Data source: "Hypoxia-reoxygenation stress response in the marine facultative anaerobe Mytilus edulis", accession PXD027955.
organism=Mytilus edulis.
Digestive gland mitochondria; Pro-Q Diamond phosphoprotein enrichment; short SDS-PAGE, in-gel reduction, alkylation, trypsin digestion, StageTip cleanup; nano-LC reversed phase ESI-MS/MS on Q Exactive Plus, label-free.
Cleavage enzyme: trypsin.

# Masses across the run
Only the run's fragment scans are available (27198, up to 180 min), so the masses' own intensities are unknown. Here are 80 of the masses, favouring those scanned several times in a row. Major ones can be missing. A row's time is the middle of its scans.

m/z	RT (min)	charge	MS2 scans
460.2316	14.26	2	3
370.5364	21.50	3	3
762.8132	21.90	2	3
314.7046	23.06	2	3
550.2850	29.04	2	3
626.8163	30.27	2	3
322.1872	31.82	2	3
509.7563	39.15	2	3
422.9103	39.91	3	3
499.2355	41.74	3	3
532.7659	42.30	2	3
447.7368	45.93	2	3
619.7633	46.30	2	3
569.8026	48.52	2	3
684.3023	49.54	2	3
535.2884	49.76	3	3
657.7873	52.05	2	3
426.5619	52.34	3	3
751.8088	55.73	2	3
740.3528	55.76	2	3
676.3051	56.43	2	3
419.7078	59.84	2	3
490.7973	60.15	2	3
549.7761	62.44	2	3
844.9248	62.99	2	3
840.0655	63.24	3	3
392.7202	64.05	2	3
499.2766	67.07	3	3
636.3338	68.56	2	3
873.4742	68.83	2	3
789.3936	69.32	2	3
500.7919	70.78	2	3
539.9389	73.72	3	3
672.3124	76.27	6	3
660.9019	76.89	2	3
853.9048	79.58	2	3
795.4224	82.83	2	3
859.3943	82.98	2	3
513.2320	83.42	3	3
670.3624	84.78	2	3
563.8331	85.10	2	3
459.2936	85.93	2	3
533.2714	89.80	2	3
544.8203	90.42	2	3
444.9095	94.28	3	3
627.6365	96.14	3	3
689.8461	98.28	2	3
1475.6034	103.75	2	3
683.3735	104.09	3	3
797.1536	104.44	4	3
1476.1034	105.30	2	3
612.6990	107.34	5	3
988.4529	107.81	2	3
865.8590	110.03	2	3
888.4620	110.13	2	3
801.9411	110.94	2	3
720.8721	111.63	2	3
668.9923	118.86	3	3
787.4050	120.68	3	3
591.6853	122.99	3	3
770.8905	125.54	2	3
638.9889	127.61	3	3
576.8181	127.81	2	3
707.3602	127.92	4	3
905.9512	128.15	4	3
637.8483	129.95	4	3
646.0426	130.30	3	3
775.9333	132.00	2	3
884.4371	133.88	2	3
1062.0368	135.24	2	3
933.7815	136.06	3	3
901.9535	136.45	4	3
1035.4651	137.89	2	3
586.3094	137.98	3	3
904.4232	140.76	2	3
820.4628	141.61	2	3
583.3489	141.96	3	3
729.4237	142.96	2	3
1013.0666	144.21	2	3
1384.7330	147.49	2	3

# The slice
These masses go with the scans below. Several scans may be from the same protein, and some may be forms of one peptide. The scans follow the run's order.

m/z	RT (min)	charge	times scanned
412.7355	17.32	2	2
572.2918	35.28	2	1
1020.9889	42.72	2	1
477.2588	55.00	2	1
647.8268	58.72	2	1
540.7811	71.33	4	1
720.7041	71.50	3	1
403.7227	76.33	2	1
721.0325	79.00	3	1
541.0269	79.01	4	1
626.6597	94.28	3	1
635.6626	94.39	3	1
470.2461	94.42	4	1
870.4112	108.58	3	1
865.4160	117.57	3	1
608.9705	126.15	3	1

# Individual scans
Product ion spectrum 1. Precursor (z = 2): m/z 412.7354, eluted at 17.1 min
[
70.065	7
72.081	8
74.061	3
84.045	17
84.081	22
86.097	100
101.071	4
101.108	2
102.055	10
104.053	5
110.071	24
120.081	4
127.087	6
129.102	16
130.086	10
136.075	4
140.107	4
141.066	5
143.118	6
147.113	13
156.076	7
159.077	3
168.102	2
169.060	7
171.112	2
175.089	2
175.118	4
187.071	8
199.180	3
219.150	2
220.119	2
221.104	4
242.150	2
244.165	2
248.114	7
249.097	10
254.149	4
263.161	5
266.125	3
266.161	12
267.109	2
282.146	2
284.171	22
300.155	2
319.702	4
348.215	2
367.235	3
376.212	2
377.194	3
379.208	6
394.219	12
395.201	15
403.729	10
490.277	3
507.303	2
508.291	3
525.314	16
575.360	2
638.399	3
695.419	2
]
First choice: EGLLQHK
How sure: moderate, 80%
Source protein: ABC-type glutathione-S-conjugate transporter (MEDL_58074, A0A8S3UR05), if the peptide is right
Assigned peaks: 84.045 = E-H2O immonium, 84.081 = K-NH3 immonium, 86.097 = L/I immonium, 101.071 = Q immonium, 101.108 = K immonium, 102.055 = a1, 110.071 = H immonium, 129.102 = y1-H2O, 130.086 = y1-NH3, 143.118 = internal GL-CO, 147.113 = y1, 159.077 = a2, 169.060 = b2-H2O, 171.112 = internal GL, 187.071 = b2, 242.150 = internal LQ, 263.161 = y4++, 266.125 = internal QH, 266.161 = y2-H2O, 282.146 = b3-H2O, 284.171 = y2, 300.155 = b3, 319.702 = y5++, 348.215 = y6++, 379.208 = internal LQH, 394.219 = y3-H2O, 395.201 = y3-NH3, 403.729 = precursor-H2O++, 507.303 = y4-H2O, 508.291 = y4-NH3, 525.314 = y4, 638.399 = y5, 695.419 = y6

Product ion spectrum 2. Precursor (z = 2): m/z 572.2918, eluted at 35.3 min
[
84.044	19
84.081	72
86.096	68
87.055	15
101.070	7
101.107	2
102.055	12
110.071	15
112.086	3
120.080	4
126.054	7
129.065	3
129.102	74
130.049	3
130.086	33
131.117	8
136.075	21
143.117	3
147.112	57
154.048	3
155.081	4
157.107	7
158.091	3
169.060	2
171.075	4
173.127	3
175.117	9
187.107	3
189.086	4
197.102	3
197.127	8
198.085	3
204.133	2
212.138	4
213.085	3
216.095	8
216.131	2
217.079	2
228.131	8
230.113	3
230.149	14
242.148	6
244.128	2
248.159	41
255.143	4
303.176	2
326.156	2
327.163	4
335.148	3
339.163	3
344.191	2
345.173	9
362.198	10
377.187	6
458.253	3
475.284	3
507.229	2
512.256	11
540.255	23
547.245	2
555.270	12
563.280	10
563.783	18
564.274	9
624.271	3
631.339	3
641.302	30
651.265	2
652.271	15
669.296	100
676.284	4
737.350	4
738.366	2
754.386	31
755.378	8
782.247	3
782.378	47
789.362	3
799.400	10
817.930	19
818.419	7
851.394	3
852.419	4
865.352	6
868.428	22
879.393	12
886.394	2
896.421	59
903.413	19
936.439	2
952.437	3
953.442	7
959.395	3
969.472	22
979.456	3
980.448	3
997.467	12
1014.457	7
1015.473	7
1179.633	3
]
First choice: RGYYELNTK
How sure: very high, 99%
Source protein: ABC-type glutathione-S-conjugate transporter (MEDL_58074, A0A8S3UR05)
Assigned peaks: 84.044 = E-H2O immonium, 84.081 = K-NH3 immonium, 86.096 = L/I immonium, 87.055 = N immonium, 101.107 = K immonium, 102.055 = E immonium, 112.086 = R-NH3 immonium, 129.102 = y1-H2O, 130.086 = y1-NH3, 136.075 = Y immonium, 147.112 = y1, 197.102 = b2-NH3, 198.085 = internal NT-H2O, 216.095 = internal NT, 228.131 = internal LN, 230.149 = y2-H2O, 248.159 = y2, 335.148 = b5++, 344.191 = y3-H2O, 345.173 = y3-NH3, 362.198 = y3, 377.187 = b3, 458.253 = y4-NH3, 475.284 = y4, 512.256 = a4, 540.255 = b4, 563.280 = precursor-H2O++, 563.783 = precursor-NH3++, 641.302 = a5, 652.271 = b5-NH3, 669.296 = b5, 754.386 = a6, 782.378 = b6, 868.428 = a7, 879.393 = b7-NH3, 896.421 = b7, 969.472 = y8-H2O, 979.456 = b8-H2O, 980.448 = b8-NH3, 997.467 = b8

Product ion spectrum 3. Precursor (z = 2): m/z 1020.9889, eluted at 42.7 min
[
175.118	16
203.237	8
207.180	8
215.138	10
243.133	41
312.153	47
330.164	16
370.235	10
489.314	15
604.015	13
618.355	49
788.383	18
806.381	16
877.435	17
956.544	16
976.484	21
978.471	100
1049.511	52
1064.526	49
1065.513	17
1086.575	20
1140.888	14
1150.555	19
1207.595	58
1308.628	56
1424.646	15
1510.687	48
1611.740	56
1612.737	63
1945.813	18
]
First choice: LESVTSDTGTATSGDESKVR isolated at M+1
How sure: very high, 99%
Source protein: ABC-type glutathione-S-conjugate transporter (MEDL_58074, A0A8S3UR05)
Assigned peaks: 175.118 = y1, 215.138 = a2, 243.133 = b2, 312.153 = b3-H2O, 330.164 = b3, 489.314 = y4, 618.355 = y5, 806.381 = y16++, 877.435 = y8, 978.471 = y9, 1049.511 = y10, 1150.555 = y11, 1207.595 = y12, 1308.628 = y13, 1510.687 = y15, 1611.740 = y16, 1612.737 = y16 13C

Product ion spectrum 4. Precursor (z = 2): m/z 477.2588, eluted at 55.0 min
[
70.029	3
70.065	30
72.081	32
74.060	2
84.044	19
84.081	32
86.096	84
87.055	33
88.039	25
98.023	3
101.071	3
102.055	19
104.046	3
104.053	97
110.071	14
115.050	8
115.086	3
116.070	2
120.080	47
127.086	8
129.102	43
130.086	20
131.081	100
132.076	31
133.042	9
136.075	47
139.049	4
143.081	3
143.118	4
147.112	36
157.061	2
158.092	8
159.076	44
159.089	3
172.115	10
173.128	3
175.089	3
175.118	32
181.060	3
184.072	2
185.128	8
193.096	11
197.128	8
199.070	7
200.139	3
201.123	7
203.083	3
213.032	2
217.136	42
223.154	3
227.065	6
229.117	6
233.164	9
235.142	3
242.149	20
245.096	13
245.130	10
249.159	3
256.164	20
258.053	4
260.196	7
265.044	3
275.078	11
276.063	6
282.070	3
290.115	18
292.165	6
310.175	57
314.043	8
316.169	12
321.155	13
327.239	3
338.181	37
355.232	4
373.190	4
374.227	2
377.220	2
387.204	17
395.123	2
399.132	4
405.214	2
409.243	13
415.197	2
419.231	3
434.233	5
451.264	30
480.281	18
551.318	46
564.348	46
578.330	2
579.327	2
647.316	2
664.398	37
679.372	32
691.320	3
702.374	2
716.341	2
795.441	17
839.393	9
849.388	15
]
First choice: SAMIAAVYK
How sure: very high, 99%
Source protein: ABC-type glutathione-S-conjugate transporter (MEDL_58074, A0A8S3UR05)
Assigned peaks: 72.081 = V immonium, 84.081 = K-NH3 immonium, 86.096 = L/I immonium, 104.053 = M immonium, 115.086 = internal AA-CO, 129.102 = y1-H2O, 130.086 = y1-NH3, 131.081 = a2, 136.075 = Y immonium, 143.081 = internal AA, 147.112 = y1, 159.076 = b2, 175.089 = internal AM-CO, 185.128 = internal IA, 203.083 = internal AM, 217.136 = internal MI-CO, 242.149 = internal AAV, 245.130 = internal MI, 256.164 = internal IAA, 290.115 = b3, 292.165 = y2-H2O, 310.175 = y2, 316.169 = internal AMI, 355.232 = internal IAAV, 387.204 = internal AMIA, 405.214 = internal AAVY, 409.243 = y3, 480.281 = y4, 551.318 = y5, 664.398 = y6, 795.441 = y7

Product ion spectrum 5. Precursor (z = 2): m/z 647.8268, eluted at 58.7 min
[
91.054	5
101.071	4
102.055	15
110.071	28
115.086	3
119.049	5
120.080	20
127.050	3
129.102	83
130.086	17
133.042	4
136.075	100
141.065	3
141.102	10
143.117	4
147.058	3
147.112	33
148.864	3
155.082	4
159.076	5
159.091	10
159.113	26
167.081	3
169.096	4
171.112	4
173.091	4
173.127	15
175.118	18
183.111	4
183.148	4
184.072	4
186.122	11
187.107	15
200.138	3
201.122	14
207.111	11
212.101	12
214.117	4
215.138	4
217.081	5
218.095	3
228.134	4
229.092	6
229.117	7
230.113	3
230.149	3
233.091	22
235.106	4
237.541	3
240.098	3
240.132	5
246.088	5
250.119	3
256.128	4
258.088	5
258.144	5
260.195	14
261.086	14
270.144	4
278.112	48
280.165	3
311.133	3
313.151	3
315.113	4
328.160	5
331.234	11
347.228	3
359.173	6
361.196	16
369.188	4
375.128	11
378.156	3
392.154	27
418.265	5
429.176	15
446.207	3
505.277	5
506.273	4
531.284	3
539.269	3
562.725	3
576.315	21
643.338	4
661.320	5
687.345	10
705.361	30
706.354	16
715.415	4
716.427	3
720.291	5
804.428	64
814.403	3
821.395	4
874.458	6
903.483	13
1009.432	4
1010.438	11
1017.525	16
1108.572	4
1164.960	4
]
First choice: YNNVVEAC[Propionamide]ALK
How sure: high, 90%
Source protein: ABC-type glutathione-S-conjugate transporter (MEDL_58074, A0A8S3UR05)
Assigned peaks: 102.055 = E immonium, 129.102 = y1-H2O, 130.086 = y1-NH3, 136.075 = Y immonium, 147.112 = y1, 186.122 = internal NV-CO, 201.122 = internal VE-CO, 214.117 = internal NV, 218.095 = internal AC[Propionamide]-CO, 229.092 = internal NN, 229.117 = internal VE, 246.088 = internal AC[Propionamide], 250.119 = a2, 260.195 = y2, 261.086 = b2-NH3, 278.112 = b2, 328.160 = internal NNV, 331.234 = y3, 359.173 = internal C[Propionamide]AL, 375.128 = b3-NH3, 392.154 = b3, 505.277 = y4, 576.315 = y5, 687.345 = y6-H2O, 705.361 = y6, 804.428 = y7, 903.483 = y8, 1017.525 = y9

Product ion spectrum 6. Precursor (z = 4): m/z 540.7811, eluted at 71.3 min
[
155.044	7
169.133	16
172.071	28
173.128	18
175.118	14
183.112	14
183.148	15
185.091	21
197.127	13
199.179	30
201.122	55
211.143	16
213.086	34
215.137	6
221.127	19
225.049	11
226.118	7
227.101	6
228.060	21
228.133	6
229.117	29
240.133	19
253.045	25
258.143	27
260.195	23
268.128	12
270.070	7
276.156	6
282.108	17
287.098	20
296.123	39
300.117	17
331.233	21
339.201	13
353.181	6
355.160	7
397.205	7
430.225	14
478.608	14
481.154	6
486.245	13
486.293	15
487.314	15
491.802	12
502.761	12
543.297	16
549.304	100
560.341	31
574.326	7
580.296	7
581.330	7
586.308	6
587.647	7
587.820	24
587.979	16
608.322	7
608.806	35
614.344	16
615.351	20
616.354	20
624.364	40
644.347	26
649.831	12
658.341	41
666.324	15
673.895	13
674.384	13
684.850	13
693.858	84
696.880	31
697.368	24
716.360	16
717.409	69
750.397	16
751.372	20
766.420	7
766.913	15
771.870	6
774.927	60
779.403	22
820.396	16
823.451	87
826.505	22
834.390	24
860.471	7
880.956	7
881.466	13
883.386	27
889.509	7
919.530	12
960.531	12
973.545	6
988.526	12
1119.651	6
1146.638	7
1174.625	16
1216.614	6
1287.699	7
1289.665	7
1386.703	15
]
First choice: NGDLDPDSVQHRPLEGVAIK
How sure: very high, 99%
Source protein: ABC-type glutathione-S-conjugate transporter (MEDL_58074, A0A8S3UR05)
Assigned peaks: 155.044 = b2-NH3, 172.071 = b2, 228.133 = internal GVA, 260.195 = y2, 270.070 = b3-NH3, 282.108 = internal PDS-H2O, 287.098 = b3, 300.117 = internal PDS, 331.233 = y3, 397.205 = internal PLEG, 478.608 = y13+++, 487.314 = y5, 491.802 = y9++, 549.304 = y15+++, 560.341 = y10++, 587.647 = y16+++, 615.351 = y11-H2O++, 616.354 = y6, 624.364 = y11++, 673.895 = y12++, 717.409 = y13++, 766.420 = y14-NH3++, 774.927 = y14++, 823.451 = y15++, 826.505 = y8, 880.956 = y16++, 881.466 = y16++ 13C, 1119.651 = y10

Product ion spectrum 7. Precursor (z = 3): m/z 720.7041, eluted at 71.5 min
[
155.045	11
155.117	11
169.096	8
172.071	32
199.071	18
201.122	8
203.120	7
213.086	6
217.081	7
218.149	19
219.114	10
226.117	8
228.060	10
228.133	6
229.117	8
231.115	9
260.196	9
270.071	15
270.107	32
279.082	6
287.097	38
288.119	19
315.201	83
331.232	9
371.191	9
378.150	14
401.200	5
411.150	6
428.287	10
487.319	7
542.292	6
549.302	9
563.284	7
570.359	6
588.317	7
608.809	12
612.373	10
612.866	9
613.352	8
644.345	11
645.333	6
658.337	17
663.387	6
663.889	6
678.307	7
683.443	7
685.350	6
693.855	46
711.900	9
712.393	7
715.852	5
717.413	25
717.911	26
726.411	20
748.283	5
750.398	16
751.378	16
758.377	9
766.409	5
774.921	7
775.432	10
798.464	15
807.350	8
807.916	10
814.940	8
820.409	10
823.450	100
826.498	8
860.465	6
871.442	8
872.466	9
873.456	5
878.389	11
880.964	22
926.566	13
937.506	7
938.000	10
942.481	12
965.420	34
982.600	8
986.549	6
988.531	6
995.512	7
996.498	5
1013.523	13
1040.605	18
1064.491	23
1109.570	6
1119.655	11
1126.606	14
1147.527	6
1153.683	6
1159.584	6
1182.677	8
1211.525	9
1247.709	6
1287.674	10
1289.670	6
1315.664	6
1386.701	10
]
Same neutral mass as scan 6, at another charge and at about the same time. Recurring here: that scan's y3, y5, y8, y10, y13++, y14++, y15++ and y16++.
First choice: NGDLDPDSVQHRPLEGVAIK
How sure: very high, 99%
Source protein: ABC-type glutathione-S-conjugate transporter (MEDL_58074, A0A8S3UR05)
Assigned peaks: 155.045 = b2-NH3, 172.071 = b2, 228.133 = internal GVA, 260.196 = y2, 270.071 = b3-NH3, 287.097 = b3, 331.232 = y3, 487.319 = y5, 717.413 = y13++, 717.911 = y13++ 13C, 766.409 = y14-NH3++, 774.921 = y14++, 814.940 = y15-NH3++, 823.450 = y15++, 826.498 = y8, 880.964 = y16++, 937.506 = y17++, 938.000 = y17++ 13C, 982.600 = y9, 1119.655 = y10, 1247.709 = y11
Further peaks fit a co-eluting peptide: VMM[Oxidation]VSAEDMDVAK (2+, m/z 721.32): 218.149 = y2, 231.115 = b2, 378.150 = b3, 563.284 = y5, 678.307 = y6, 807.350 = y7, 878.389 = y8, 965.420 = y9, 1064.491 = y10, 1211.525 = y11

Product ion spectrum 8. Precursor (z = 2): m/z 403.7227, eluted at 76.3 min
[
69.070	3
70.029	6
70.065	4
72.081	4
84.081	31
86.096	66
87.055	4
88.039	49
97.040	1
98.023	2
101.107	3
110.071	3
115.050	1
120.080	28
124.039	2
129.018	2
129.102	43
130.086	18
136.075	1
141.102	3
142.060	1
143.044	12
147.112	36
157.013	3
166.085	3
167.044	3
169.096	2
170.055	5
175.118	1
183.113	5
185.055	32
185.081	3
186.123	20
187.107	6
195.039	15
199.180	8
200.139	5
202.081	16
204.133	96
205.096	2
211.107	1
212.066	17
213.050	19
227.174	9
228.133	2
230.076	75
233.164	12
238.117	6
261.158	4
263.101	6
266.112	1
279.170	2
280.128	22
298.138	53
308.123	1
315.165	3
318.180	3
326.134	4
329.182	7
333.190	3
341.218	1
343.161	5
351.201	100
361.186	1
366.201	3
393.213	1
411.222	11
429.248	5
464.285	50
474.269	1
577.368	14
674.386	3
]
First choice: DNILFGK
How sure: very high, 99%
Source protein: ABC-type glutathione-S-conjugate transporter (MEDL_58074, A0A8S3UR05)
Assigned peaks: 84.081 = K-NH3 immonium, 86.096 = L/I immonium, 87.055 = N immonium, 88.039 = a1, 101.107 = K immonium, 120.080 = F immonium, 129.102 = y1-H2O, 130.086 = y1-NH3, 147.112 = y1, 186.123 = y2-H2O, 187.107 = y2-NH3, 199.180 = internal IL-CO, 200.139 = internal NI-CO, 202.081 = a2, 204.133 = y2, 205.096 = internal FG, 212.066 = b2-H2O, 213.050 = b2-NH3, 227.174 = internal IL, 228.133 = internal NI, 230.076 = b2, 233.164 = internal LF-CO, 261.158 = internal LF, 315.165 = a3, 318.180 = internal LFG, 326.134 = b3-NH3, 333.190 = y3-H2O, 341.218 = internal NIL, 343.161 = b3, 351.201 = y3, 464.285 = y4, 577.368 = y5, 674.386 = y6-NH3

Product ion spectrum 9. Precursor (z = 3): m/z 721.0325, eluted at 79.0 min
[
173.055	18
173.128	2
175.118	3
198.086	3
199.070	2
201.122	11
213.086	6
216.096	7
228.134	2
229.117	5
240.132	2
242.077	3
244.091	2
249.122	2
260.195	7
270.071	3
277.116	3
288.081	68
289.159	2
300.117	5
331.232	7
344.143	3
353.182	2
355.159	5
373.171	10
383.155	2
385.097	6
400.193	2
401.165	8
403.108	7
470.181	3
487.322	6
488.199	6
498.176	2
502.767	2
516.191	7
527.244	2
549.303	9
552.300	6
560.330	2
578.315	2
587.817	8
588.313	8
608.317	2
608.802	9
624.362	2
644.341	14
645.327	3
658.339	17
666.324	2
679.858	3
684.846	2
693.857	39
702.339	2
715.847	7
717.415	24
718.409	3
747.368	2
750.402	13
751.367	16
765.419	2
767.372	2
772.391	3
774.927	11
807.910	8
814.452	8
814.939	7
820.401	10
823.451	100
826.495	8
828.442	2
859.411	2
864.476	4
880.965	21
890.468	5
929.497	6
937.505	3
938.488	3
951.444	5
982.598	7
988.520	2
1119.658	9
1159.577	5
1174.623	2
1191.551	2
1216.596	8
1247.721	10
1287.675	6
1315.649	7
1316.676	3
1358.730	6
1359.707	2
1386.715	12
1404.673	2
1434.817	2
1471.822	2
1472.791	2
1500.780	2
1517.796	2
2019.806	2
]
Against scan 6, this peptide measures about 0.98 Da heavier. Shared peaks include that scan's y8, y10, y10++, y11++, y13++, y14++, y15++ and y16++. Moved by the same mass: scan 6's b2 to 173.055, b3 to 288.081.
First choice: N[Deamidated]GDLDPDSVQHRPLEGVAIK
How sure: very high, 98%
Source protein: ABC-type glutathione-S-conjugate transporter (MEDL_58074, A0A8S3UR05)
Assigned peaks: 173.055 = b2, 201.122 = internal DL-CO, 213.086 = internal DP, 228.134 = internal VQ, 229.117 = internal DL, 260.195 = y2, 270.071 = b3-H2O, 288.081 = b3, 300.117 = internal PDS, 331.232 = y3, 344.143 = internal DLD, 373.171 = a4, 383.155 = b4-H2O, 401.165 = b4, 487.322 = y5, 488.199 = a5, 498.176 = b5-H2O, 516.191 = b5, 527.244 = internal PDSVQ, 560.330 = y10++, 624.362 = y11++, 717.415 = y13++, 774.927 = y14++, 814.452 = y15-H2O++, 814.939 = y15-NH3++, 823.451 = y15++, 826.495 = y8, 880.965 = y16++, 937.505 = y17++, 951.444 = b18++, 982.598 = y9, 1119.658 = y10, 1247.721 = y11

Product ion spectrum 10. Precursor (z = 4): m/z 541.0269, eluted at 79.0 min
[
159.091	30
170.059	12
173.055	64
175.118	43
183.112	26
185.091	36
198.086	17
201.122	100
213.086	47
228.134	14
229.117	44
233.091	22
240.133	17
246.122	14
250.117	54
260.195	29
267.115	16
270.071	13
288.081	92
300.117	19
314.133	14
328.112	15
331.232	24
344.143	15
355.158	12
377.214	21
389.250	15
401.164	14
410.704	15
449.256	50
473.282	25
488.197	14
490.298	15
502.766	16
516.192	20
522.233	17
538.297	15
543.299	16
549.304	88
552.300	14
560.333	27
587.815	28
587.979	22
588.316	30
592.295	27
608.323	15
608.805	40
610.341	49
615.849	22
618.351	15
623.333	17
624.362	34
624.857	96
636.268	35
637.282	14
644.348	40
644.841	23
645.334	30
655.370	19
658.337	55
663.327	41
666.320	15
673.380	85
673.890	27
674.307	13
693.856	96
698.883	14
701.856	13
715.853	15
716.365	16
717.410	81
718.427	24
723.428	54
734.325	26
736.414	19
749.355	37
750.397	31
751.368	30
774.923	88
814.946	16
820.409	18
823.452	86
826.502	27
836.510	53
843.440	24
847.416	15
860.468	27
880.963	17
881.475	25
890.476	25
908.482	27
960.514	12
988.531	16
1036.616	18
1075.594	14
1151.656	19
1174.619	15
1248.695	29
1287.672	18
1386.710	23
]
The same neutral mass as scan 9, at another charge and at about the same time. The peaks in common include scan 9's y3, y8, y10++, y11++, y13++, y14++, y15++ and y16++.
First choice: N[Deamidated]GDLDPDSVQHRPLEGVAIK
How sure: high, 95%
Source protein: ABC-type glutathione-S-conjugate transporter (MEDL_58074, A0A8S3UR05)
Assigned peaks: 173.055 = b2, 228.134 = internal GVA, 260.195 = y2, 270.071 = b3-H2O, 288.081 = b3, 300.117 = internal PDS, 328.112 = internal DPD, 331.232 = y3, 344.143 = internal DLD, 401.164 = b4, 488.197 = a5, 516.192 = b5, 549.304 = y15+++, 560.333 = y10++, 615.849 = y11-NH3++, 624.362 = y11++, 673.890 = y12++, 717.410 = y13++, 774.923 = y14++, 814.946 = y15-NH3++, 823.452 = y15++, 826.502 = y8, 880.963 = y16++

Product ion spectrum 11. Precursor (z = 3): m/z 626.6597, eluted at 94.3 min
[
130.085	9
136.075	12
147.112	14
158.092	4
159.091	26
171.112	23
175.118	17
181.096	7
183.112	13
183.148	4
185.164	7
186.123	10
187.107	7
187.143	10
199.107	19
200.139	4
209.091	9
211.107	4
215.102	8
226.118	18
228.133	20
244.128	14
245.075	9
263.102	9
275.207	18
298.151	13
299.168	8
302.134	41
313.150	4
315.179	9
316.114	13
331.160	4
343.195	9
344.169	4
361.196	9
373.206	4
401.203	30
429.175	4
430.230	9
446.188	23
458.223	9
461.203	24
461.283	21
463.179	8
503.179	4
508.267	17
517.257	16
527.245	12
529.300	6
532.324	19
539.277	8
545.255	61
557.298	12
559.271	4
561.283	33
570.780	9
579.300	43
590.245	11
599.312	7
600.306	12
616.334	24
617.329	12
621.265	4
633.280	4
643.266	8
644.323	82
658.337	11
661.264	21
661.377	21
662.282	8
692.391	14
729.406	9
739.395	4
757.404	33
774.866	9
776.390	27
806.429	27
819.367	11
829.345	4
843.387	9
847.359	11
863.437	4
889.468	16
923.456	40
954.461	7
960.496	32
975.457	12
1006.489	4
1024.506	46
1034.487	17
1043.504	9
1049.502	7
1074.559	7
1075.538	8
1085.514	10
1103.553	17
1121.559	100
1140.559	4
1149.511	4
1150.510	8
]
First choice: DKSDVVIPTFDEAWKK
How sure: very high, 99%
Source protein: ABC-type glutathione-S-conjugate transporter (MEDL_58074, A0A8S3UR05)
Assigned peaks: 130.085 = y1-NH3, 147.112 = y1, 159.091 = W immonium, 171.112 = internal PT-CO, 181.096 = internal PT-H2O, 187.107 = internal DV-CO, 199.107 = internal PT, 215.102 = internal DV, 226.118 = b2-H2O, 244.128 = b2, 245.075 = internal DE, 263.102 = internal FD, 275.207 = y2, 302.134 = internal SDV, 313.150 = b3-H2O, 315.179 = internal WK, 316.114 = internal DEA, 331.160 = b3, 401.203 = internal SDVV, 430.230 = internal KSDV, 446.188 = b4, 461.203 = internal PTFD, 461.283 = y3, 463.179 = internal FDEA, 517.257 = a5, 527.245 = b5-H2O, 532.324 = y4, 545.255 = b5, 561.283 = y9++, 590.245 = internal PTFDE, 644.323 = b6, 729.406 = a7, 739.395 = b7-H2O, 757.404 = b7, 776.390 = y6, 923.456 = y7, 1006.489 = y8-H2O, 1024.506 = y8, 1103.553 = y9-H2O, 1121.559 = y9

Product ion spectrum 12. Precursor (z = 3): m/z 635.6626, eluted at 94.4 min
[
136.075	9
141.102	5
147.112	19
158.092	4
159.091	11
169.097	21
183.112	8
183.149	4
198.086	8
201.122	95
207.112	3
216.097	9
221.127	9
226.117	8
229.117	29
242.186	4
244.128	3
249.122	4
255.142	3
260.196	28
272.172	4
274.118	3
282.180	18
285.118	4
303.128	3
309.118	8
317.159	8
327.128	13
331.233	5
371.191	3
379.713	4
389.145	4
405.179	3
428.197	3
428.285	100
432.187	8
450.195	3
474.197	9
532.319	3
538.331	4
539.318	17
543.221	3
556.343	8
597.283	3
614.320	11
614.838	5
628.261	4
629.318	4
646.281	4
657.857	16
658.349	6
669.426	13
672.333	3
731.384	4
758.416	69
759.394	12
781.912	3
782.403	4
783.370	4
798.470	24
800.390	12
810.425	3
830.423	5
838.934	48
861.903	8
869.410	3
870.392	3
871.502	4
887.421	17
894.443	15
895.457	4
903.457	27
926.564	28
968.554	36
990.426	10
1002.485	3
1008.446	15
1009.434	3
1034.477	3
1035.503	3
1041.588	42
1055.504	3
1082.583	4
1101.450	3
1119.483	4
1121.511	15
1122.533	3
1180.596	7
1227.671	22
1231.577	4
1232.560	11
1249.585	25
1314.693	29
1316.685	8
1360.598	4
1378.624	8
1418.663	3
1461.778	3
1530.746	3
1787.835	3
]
First choice: VEGGTFSWDKELQPALK
How sure: very high, 99%
Source protein: ABC-type glutathione-S-conjugate transporter (MEDL_58074, A0A8S3UR05)
Assigned peaks: 141.102 = internal PA-CO, 147.112 = y1, 159.091 = W immonium, 169.097 = internal PA, 198.086 = internal GGT-H2O, 201.122 = a2, 216.097 = internal GGT, 221.127 = internal TF-CO, 226.117 = internal QP, 229.117 = b2, 242.186 = y2-H2O, 244.128 = internal DK, 249.122 = internal TF, 260.196 = y2, 274.118 = internal SW, 282.180 = internal PAL, 331.233 = y3, 371.191 = internal ELQ, 389.145 = internal SWD, 428.285 = y4, 539.318 = y5-NH3, 556.343 = y5, 657.857 = y11++, 669.426 = y6, 731.384 = y12++, 781.912 = y13++, 798.470 = y7, 810.425 = y14++, 830.423 = y15-NH3++, 838.934 = y15++, 894.443 = y16-H2O++, 903.457 = y16++, 926.564 = y8, 1041.588 = y9, 1227.671 = y10, 1314.693 = y11, 1461.778 = y12

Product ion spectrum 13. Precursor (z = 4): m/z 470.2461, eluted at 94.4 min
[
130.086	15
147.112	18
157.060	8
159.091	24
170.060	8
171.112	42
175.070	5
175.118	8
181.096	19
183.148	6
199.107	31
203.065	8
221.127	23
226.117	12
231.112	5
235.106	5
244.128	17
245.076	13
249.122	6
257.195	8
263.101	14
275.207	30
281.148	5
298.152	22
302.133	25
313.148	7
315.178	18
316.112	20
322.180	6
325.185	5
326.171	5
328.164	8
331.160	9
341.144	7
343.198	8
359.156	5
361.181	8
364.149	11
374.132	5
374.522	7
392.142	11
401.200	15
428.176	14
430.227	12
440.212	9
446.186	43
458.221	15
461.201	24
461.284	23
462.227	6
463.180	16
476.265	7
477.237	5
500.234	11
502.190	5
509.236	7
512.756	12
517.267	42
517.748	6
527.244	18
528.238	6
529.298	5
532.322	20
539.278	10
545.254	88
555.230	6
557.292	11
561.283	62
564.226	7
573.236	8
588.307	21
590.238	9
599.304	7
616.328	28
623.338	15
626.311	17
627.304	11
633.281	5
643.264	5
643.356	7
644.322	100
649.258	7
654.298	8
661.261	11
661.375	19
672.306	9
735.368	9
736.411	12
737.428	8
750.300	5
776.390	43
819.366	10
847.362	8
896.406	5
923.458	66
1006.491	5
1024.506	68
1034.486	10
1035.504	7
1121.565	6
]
The same neutral mass as scan 11, in a different charge state and at about the same time. Shared peaks include that scan's y2, y3, y4, y6, y7, y8, y9 and y9++.
First choice: DKSDVVIPTFDEAWKK
How sure: very high, 99%
Source protein: ABC-type glutathione-S-conjugate transporter (MEDL_58074, A0A8S3UR05)
Assigned peaks: 130.086 = y1-NH3, 147.112 = y1, 159.091 = W immonium, 171.112 = internal PT-CO, 175.070 = internal SD-CO, 181.096 = internal PT-H2O, 199.107 = internal PT, 203.065 = internal SD, 221.127 = y5+++, 226.117 = b2-H2O, 231.112 = internal TF-H2O, 235.106 = internal FD-CO, 244.128 = b2, 245.076 = internal DE, 249.122 = internal TF, 257.195 = y2-H2O, 263.101 = internal FD, 275.207 = y2, 302.133 = internal SDV, 313.148 = b3-H2O, 315.178 = internal WK, 316.112 = internal DEA, 322.180 = y5-H2O++, 331.160 = b3, 364.149 = internal TFD, 374.132 = internal FDE-H2O, 374.522 = y9+++, 392.142 = internal FDE, 401.200 = internal SDVV, 428.176 = b4-H2O, 430.227 = internal KSDV, 446.186 = b4, 461.201 = internal PTFD, 461.284 = y3, 463.180 = internal FDEA, 502.190 = internal DEAW, 512.756 = y8++, 527.244 = b5-H2O, 532.322 = y4, 545.254 = b5, 561.283 = y9++, 616.328 = a6, 626.311 = b6-H2O, 643.356 = y5-H2O, 644.322 = b6, 776.390 = y6, 923.458 = y7, 1006.491 = y8-H2O, 1024.506 = y8, 1121.565 = y9

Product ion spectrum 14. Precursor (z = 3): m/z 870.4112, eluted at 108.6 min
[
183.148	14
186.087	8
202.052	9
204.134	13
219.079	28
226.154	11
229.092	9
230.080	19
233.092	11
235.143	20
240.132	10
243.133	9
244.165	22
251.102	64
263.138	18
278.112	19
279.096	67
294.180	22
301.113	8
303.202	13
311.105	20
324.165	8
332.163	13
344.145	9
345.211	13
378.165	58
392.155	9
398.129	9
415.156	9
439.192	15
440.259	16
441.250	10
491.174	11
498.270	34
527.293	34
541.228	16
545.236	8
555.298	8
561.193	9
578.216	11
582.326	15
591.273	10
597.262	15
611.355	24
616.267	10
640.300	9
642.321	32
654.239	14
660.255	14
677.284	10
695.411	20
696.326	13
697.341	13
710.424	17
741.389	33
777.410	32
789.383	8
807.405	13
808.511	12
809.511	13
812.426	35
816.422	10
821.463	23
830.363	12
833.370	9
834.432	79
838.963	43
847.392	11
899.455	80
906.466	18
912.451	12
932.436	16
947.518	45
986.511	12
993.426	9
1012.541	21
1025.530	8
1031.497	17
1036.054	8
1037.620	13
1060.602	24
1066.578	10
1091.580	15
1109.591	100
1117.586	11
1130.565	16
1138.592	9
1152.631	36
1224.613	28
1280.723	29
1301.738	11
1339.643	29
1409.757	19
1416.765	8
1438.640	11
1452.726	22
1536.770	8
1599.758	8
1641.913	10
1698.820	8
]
First choice: AVYNNADVYM[Oxidation]LDDPLSAVDSHVGK
How sure: very high, 99%
Source protein: ABC-type glutathione-S-conjugate transporter (MEDL_58074, A0A8S3UR05)
Assigned peaks: 204.134 = y2, 301.113 = internal NAD, 303.202 = y3, 324.165 = internal SHV, 344.145 = internal LDD, 378.165 = internal DVY, 392.155 = internal YNN, 415.156 = internal NNAD, 439.192 = internal VDSH, 440.259 = y4, 527.293 = y5, 545.236 = b5-NH3, 555.298 = y11++, 616.267 = b6-NH3, 642.321 = y6, 741.389 = y7, 812.426 = y8, 830.363 = b8-NH3, 847.392 = b8, 899.455 = y9, 993.426 = b9-NH3, 1012.541 = y10, 1091.580 = y11-H2O, 1109.591 = y11, 1224.613 = y12, 1339.643 = y13, 1452.726 = y14, 1599.758 = y15, 1698.820 = y16-CH4SO
Further peaks fit a co-eluting peptide: AM[Oxidation]IEKDEVVVIGFFK (2+, m/z 870.97): 219.079 = b2, 294.180 = y2, 332.163 = b3, 441.250 = y3, 498.270 = y4, 611.355 = y5, 710.424 = y6, 833.370 = b7, 932.436 = b8, 1130.565 = b10, 1152.631 = y10, 1280.723 = y11, 1409.757 = y12

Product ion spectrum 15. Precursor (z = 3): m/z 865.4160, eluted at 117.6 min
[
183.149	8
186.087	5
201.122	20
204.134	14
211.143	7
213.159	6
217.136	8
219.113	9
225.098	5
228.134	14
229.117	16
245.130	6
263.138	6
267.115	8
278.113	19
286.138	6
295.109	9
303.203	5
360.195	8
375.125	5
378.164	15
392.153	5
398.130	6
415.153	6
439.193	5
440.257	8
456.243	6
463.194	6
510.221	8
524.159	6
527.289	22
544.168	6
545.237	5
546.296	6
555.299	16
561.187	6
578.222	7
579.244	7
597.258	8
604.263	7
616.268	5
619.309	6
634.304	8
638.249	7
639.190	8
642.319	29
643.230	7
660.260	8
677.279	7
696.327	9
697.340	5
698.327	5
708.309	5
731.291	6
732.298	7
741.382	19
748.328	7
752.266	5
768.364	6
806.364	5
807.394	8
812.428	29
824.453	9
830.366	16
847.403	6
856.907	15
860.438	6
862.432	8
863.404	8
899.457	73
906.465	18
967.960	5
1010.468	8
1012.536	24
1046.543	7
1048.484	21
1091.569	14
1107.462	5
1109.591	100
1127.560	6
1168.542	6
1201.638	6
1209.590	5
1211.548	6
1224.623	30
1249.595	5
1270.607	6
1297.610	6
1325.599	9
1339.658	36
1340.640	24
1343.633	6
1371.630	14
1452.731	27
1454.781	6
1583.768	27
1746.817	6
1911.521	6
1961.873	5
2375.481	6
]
First choice: AVYNNADVYMLDDPLSAVDSHVGK isolated at M+1
How sure: very high, 99%
Source protein: ABC-type glutathione-S-conjugate transporter (MEDL_58074, A0A8S3UR05)
Assigned peaks: 183.149 = internal PL-CO, 186.087 = internal NA, 201.122 = internal LS, 204.134 = y2, 211.143 = internal PL, 217.136 = internal ML-CO, 225.098 = internal SH, 229.117 = internal LD, 245.130 = internal ML, 263.138 = internal VY, 267.115 = internal YM-CO, 278.113 = internal YN, 286.138 = internal ADV, 295.109 = internal YM, 303.203 = y3, 378.164 = internal DVY, 392.153 = internal YNN, 415.153 = internal NNAD, 439.193 = internal VDSH, 440.257 = y4, 463.194 = internal YNNA, 527.289 = y5, 545.237 = b5-NH3, 546.296 = y11-H2O++, 555.299 = y11++, 616.268 = b6-NH3, 642.319 = y6, 731.291 = b7-NH3, 732.298 = b7-NH3 13C, 741.382 = y7, 748.328 = b7, 812.428 = y8, 830.366 = b8-NH3, 847.403 = b8, 899.457 = y9, 1010.468 = b9, 1012.536 = y10, 1091.569 = y11-H2O, 1109.591 = y11, 1224.623 = y12, 1339.658 = y13, 1452.731 = y14, 1583.768 = y15, 1746.817 = y16

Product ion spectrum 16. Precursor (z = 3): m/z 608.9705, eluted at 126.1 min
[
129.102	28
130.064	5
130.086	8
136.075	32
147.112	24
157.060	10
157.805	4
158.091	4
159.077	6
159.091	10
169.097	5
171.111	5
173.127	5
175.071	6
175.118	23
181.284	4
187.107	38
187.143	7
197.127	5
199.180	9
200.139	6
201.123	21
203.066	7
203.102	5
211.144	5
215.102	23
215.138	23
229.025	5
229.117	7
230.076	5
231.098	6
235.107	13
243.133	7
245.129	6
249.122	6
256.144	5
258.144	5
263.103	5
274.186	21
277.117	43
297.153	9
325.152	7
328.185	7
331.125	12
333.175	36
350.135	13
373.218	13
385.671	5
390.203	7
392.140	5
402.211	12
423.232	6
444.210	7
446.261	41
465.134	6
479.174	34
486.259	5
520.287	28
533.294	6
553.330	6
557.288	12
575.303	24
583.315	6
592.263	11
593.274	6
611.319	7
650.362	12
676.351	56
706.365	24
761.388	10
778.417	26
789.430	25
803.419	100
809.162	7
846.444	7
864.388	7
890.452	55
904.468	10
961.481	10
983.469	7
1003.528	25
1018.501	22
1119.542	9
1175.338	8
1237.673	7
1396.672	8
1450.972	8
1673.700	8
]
First choice: SDFEILTGGDLTEIGEK isolated at M+1
How sure: very high, 99%
Source protein: ABC-type glutathione-S-conjugate transporter (MEDL_58074, A0A8S3UR05)
Assigned peaks: 129.102 = y1-H2O, 130.086 = y1-NH3, 147.112 = y1, 175.071 = a2, 203.066 = b2, 230.076 = internal GGD, 258.144 = y2-H2O, 331.125 = internal TGGD, 333.175 = y3, 350.135 = b3, 390.203 = internal FEI, 446.261 = y4, 479.174 = b4, 557.288 = y5-H2O, 575.303 = y5, 592.263 = b5, 676.351 = y6, 789.430 = y7, 904.468 = y8, 961.481 = y9, 1018.501 = y10, 1119.542 = y11

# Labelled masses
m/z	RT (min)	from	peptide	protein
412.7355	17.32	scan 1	EGLLQHK (uncertain)	ABC-type glutathione-S-conjugate transporter (A0A8S3UR05), if the peptide is right
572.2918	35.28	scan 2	RGYYELNTK	ABC-type glutathione-S-conjugate transporter (A0A8S3UR05)
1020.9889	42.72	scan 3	LESVTSDTGTATSGDESKVR isolated at M+1	ABC-type glutathione-S-conjugate transporter (A0A8S3UR05)
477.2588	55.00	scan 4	SAMIAAVYK	ABC-type glutathione-S-conjugate transporter (A0A8S3UR05)
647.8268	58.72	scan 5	YNNVVEAC[Propionamide]ALK	ABC-type glutathione-S-conjugate transporter (A0A8S3UR05)
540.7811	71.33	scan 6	NGDLDPDSVQHRPLEGVAIK	ABC-type glutathione-S-conjugate transporter (A0A8S3UR05)
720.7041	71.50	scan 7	NGDLDPDSVQHRPLEGVAIK	ABC-type glutathione-S-conjugate transporter (A0A8S3UR05)
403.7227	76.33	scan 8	DNILFGK	ABC-type glutathione-S-conjugate transporter (A0A8S3UR05)
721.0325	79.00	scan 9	N[Deamidated]GDLDPDSVQHRPLEGVAIK	ABC-type glutathione-S-conjugate transporter (A0A8S3UR05)
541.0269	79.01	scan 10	N[Deamidated]GDLDPDSVQHRPLEGVAIK	ABC-type glutathione-S-conjugate transporter (A0A8S3UR05)
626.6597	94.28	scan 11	DKSDVVIPTFDEAWKK	ABC-type glutathione-S-conjugate transporter (A0A8S3UR05)
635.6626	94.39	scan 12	VEGGTFSWDKELQPALK	ABC-type glutathione-S-conjugate transporter (A0A8S3UR05)
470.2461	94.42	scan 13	DKSDVVIPTFDEAWKK	ABC-type glutathione-S-conjugate transporter (A0A8S3UR05)
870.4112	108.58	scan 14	AVYNNADVYM[Oxidation]LDDPLSAVDSHVGK	ABC-type glutathione-S-conjugate transporter (A0A8S3UR05)
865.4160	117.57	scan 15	AVYNNADVYMLDDPLSAVDSHVGK isolated at M+1	ABC-type glutathione-S-conjugate transporter (A0A8S3UR05)
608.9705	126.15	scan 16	SDFEILTGGDLTEIGEK isolated at M+1	ABC-type glutathione-S-conjugate transporter (A0A8S3UR05)

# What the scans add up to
- Scans 2, 3, 4, 5, 6, 7, 8, 9, 10, 11, 12, 13, 14, 15 and 16: 10 peptides of ABC-type glutathione-S-conjugate transporter (MEDL_58074, A0A8S3UR05). These scans cover residues 107-115, 157-172, 319-327, 586-622, 684-690, 697-724, 741-764 and 860-879 of its 1942 residues. Scan 1 may belong here too.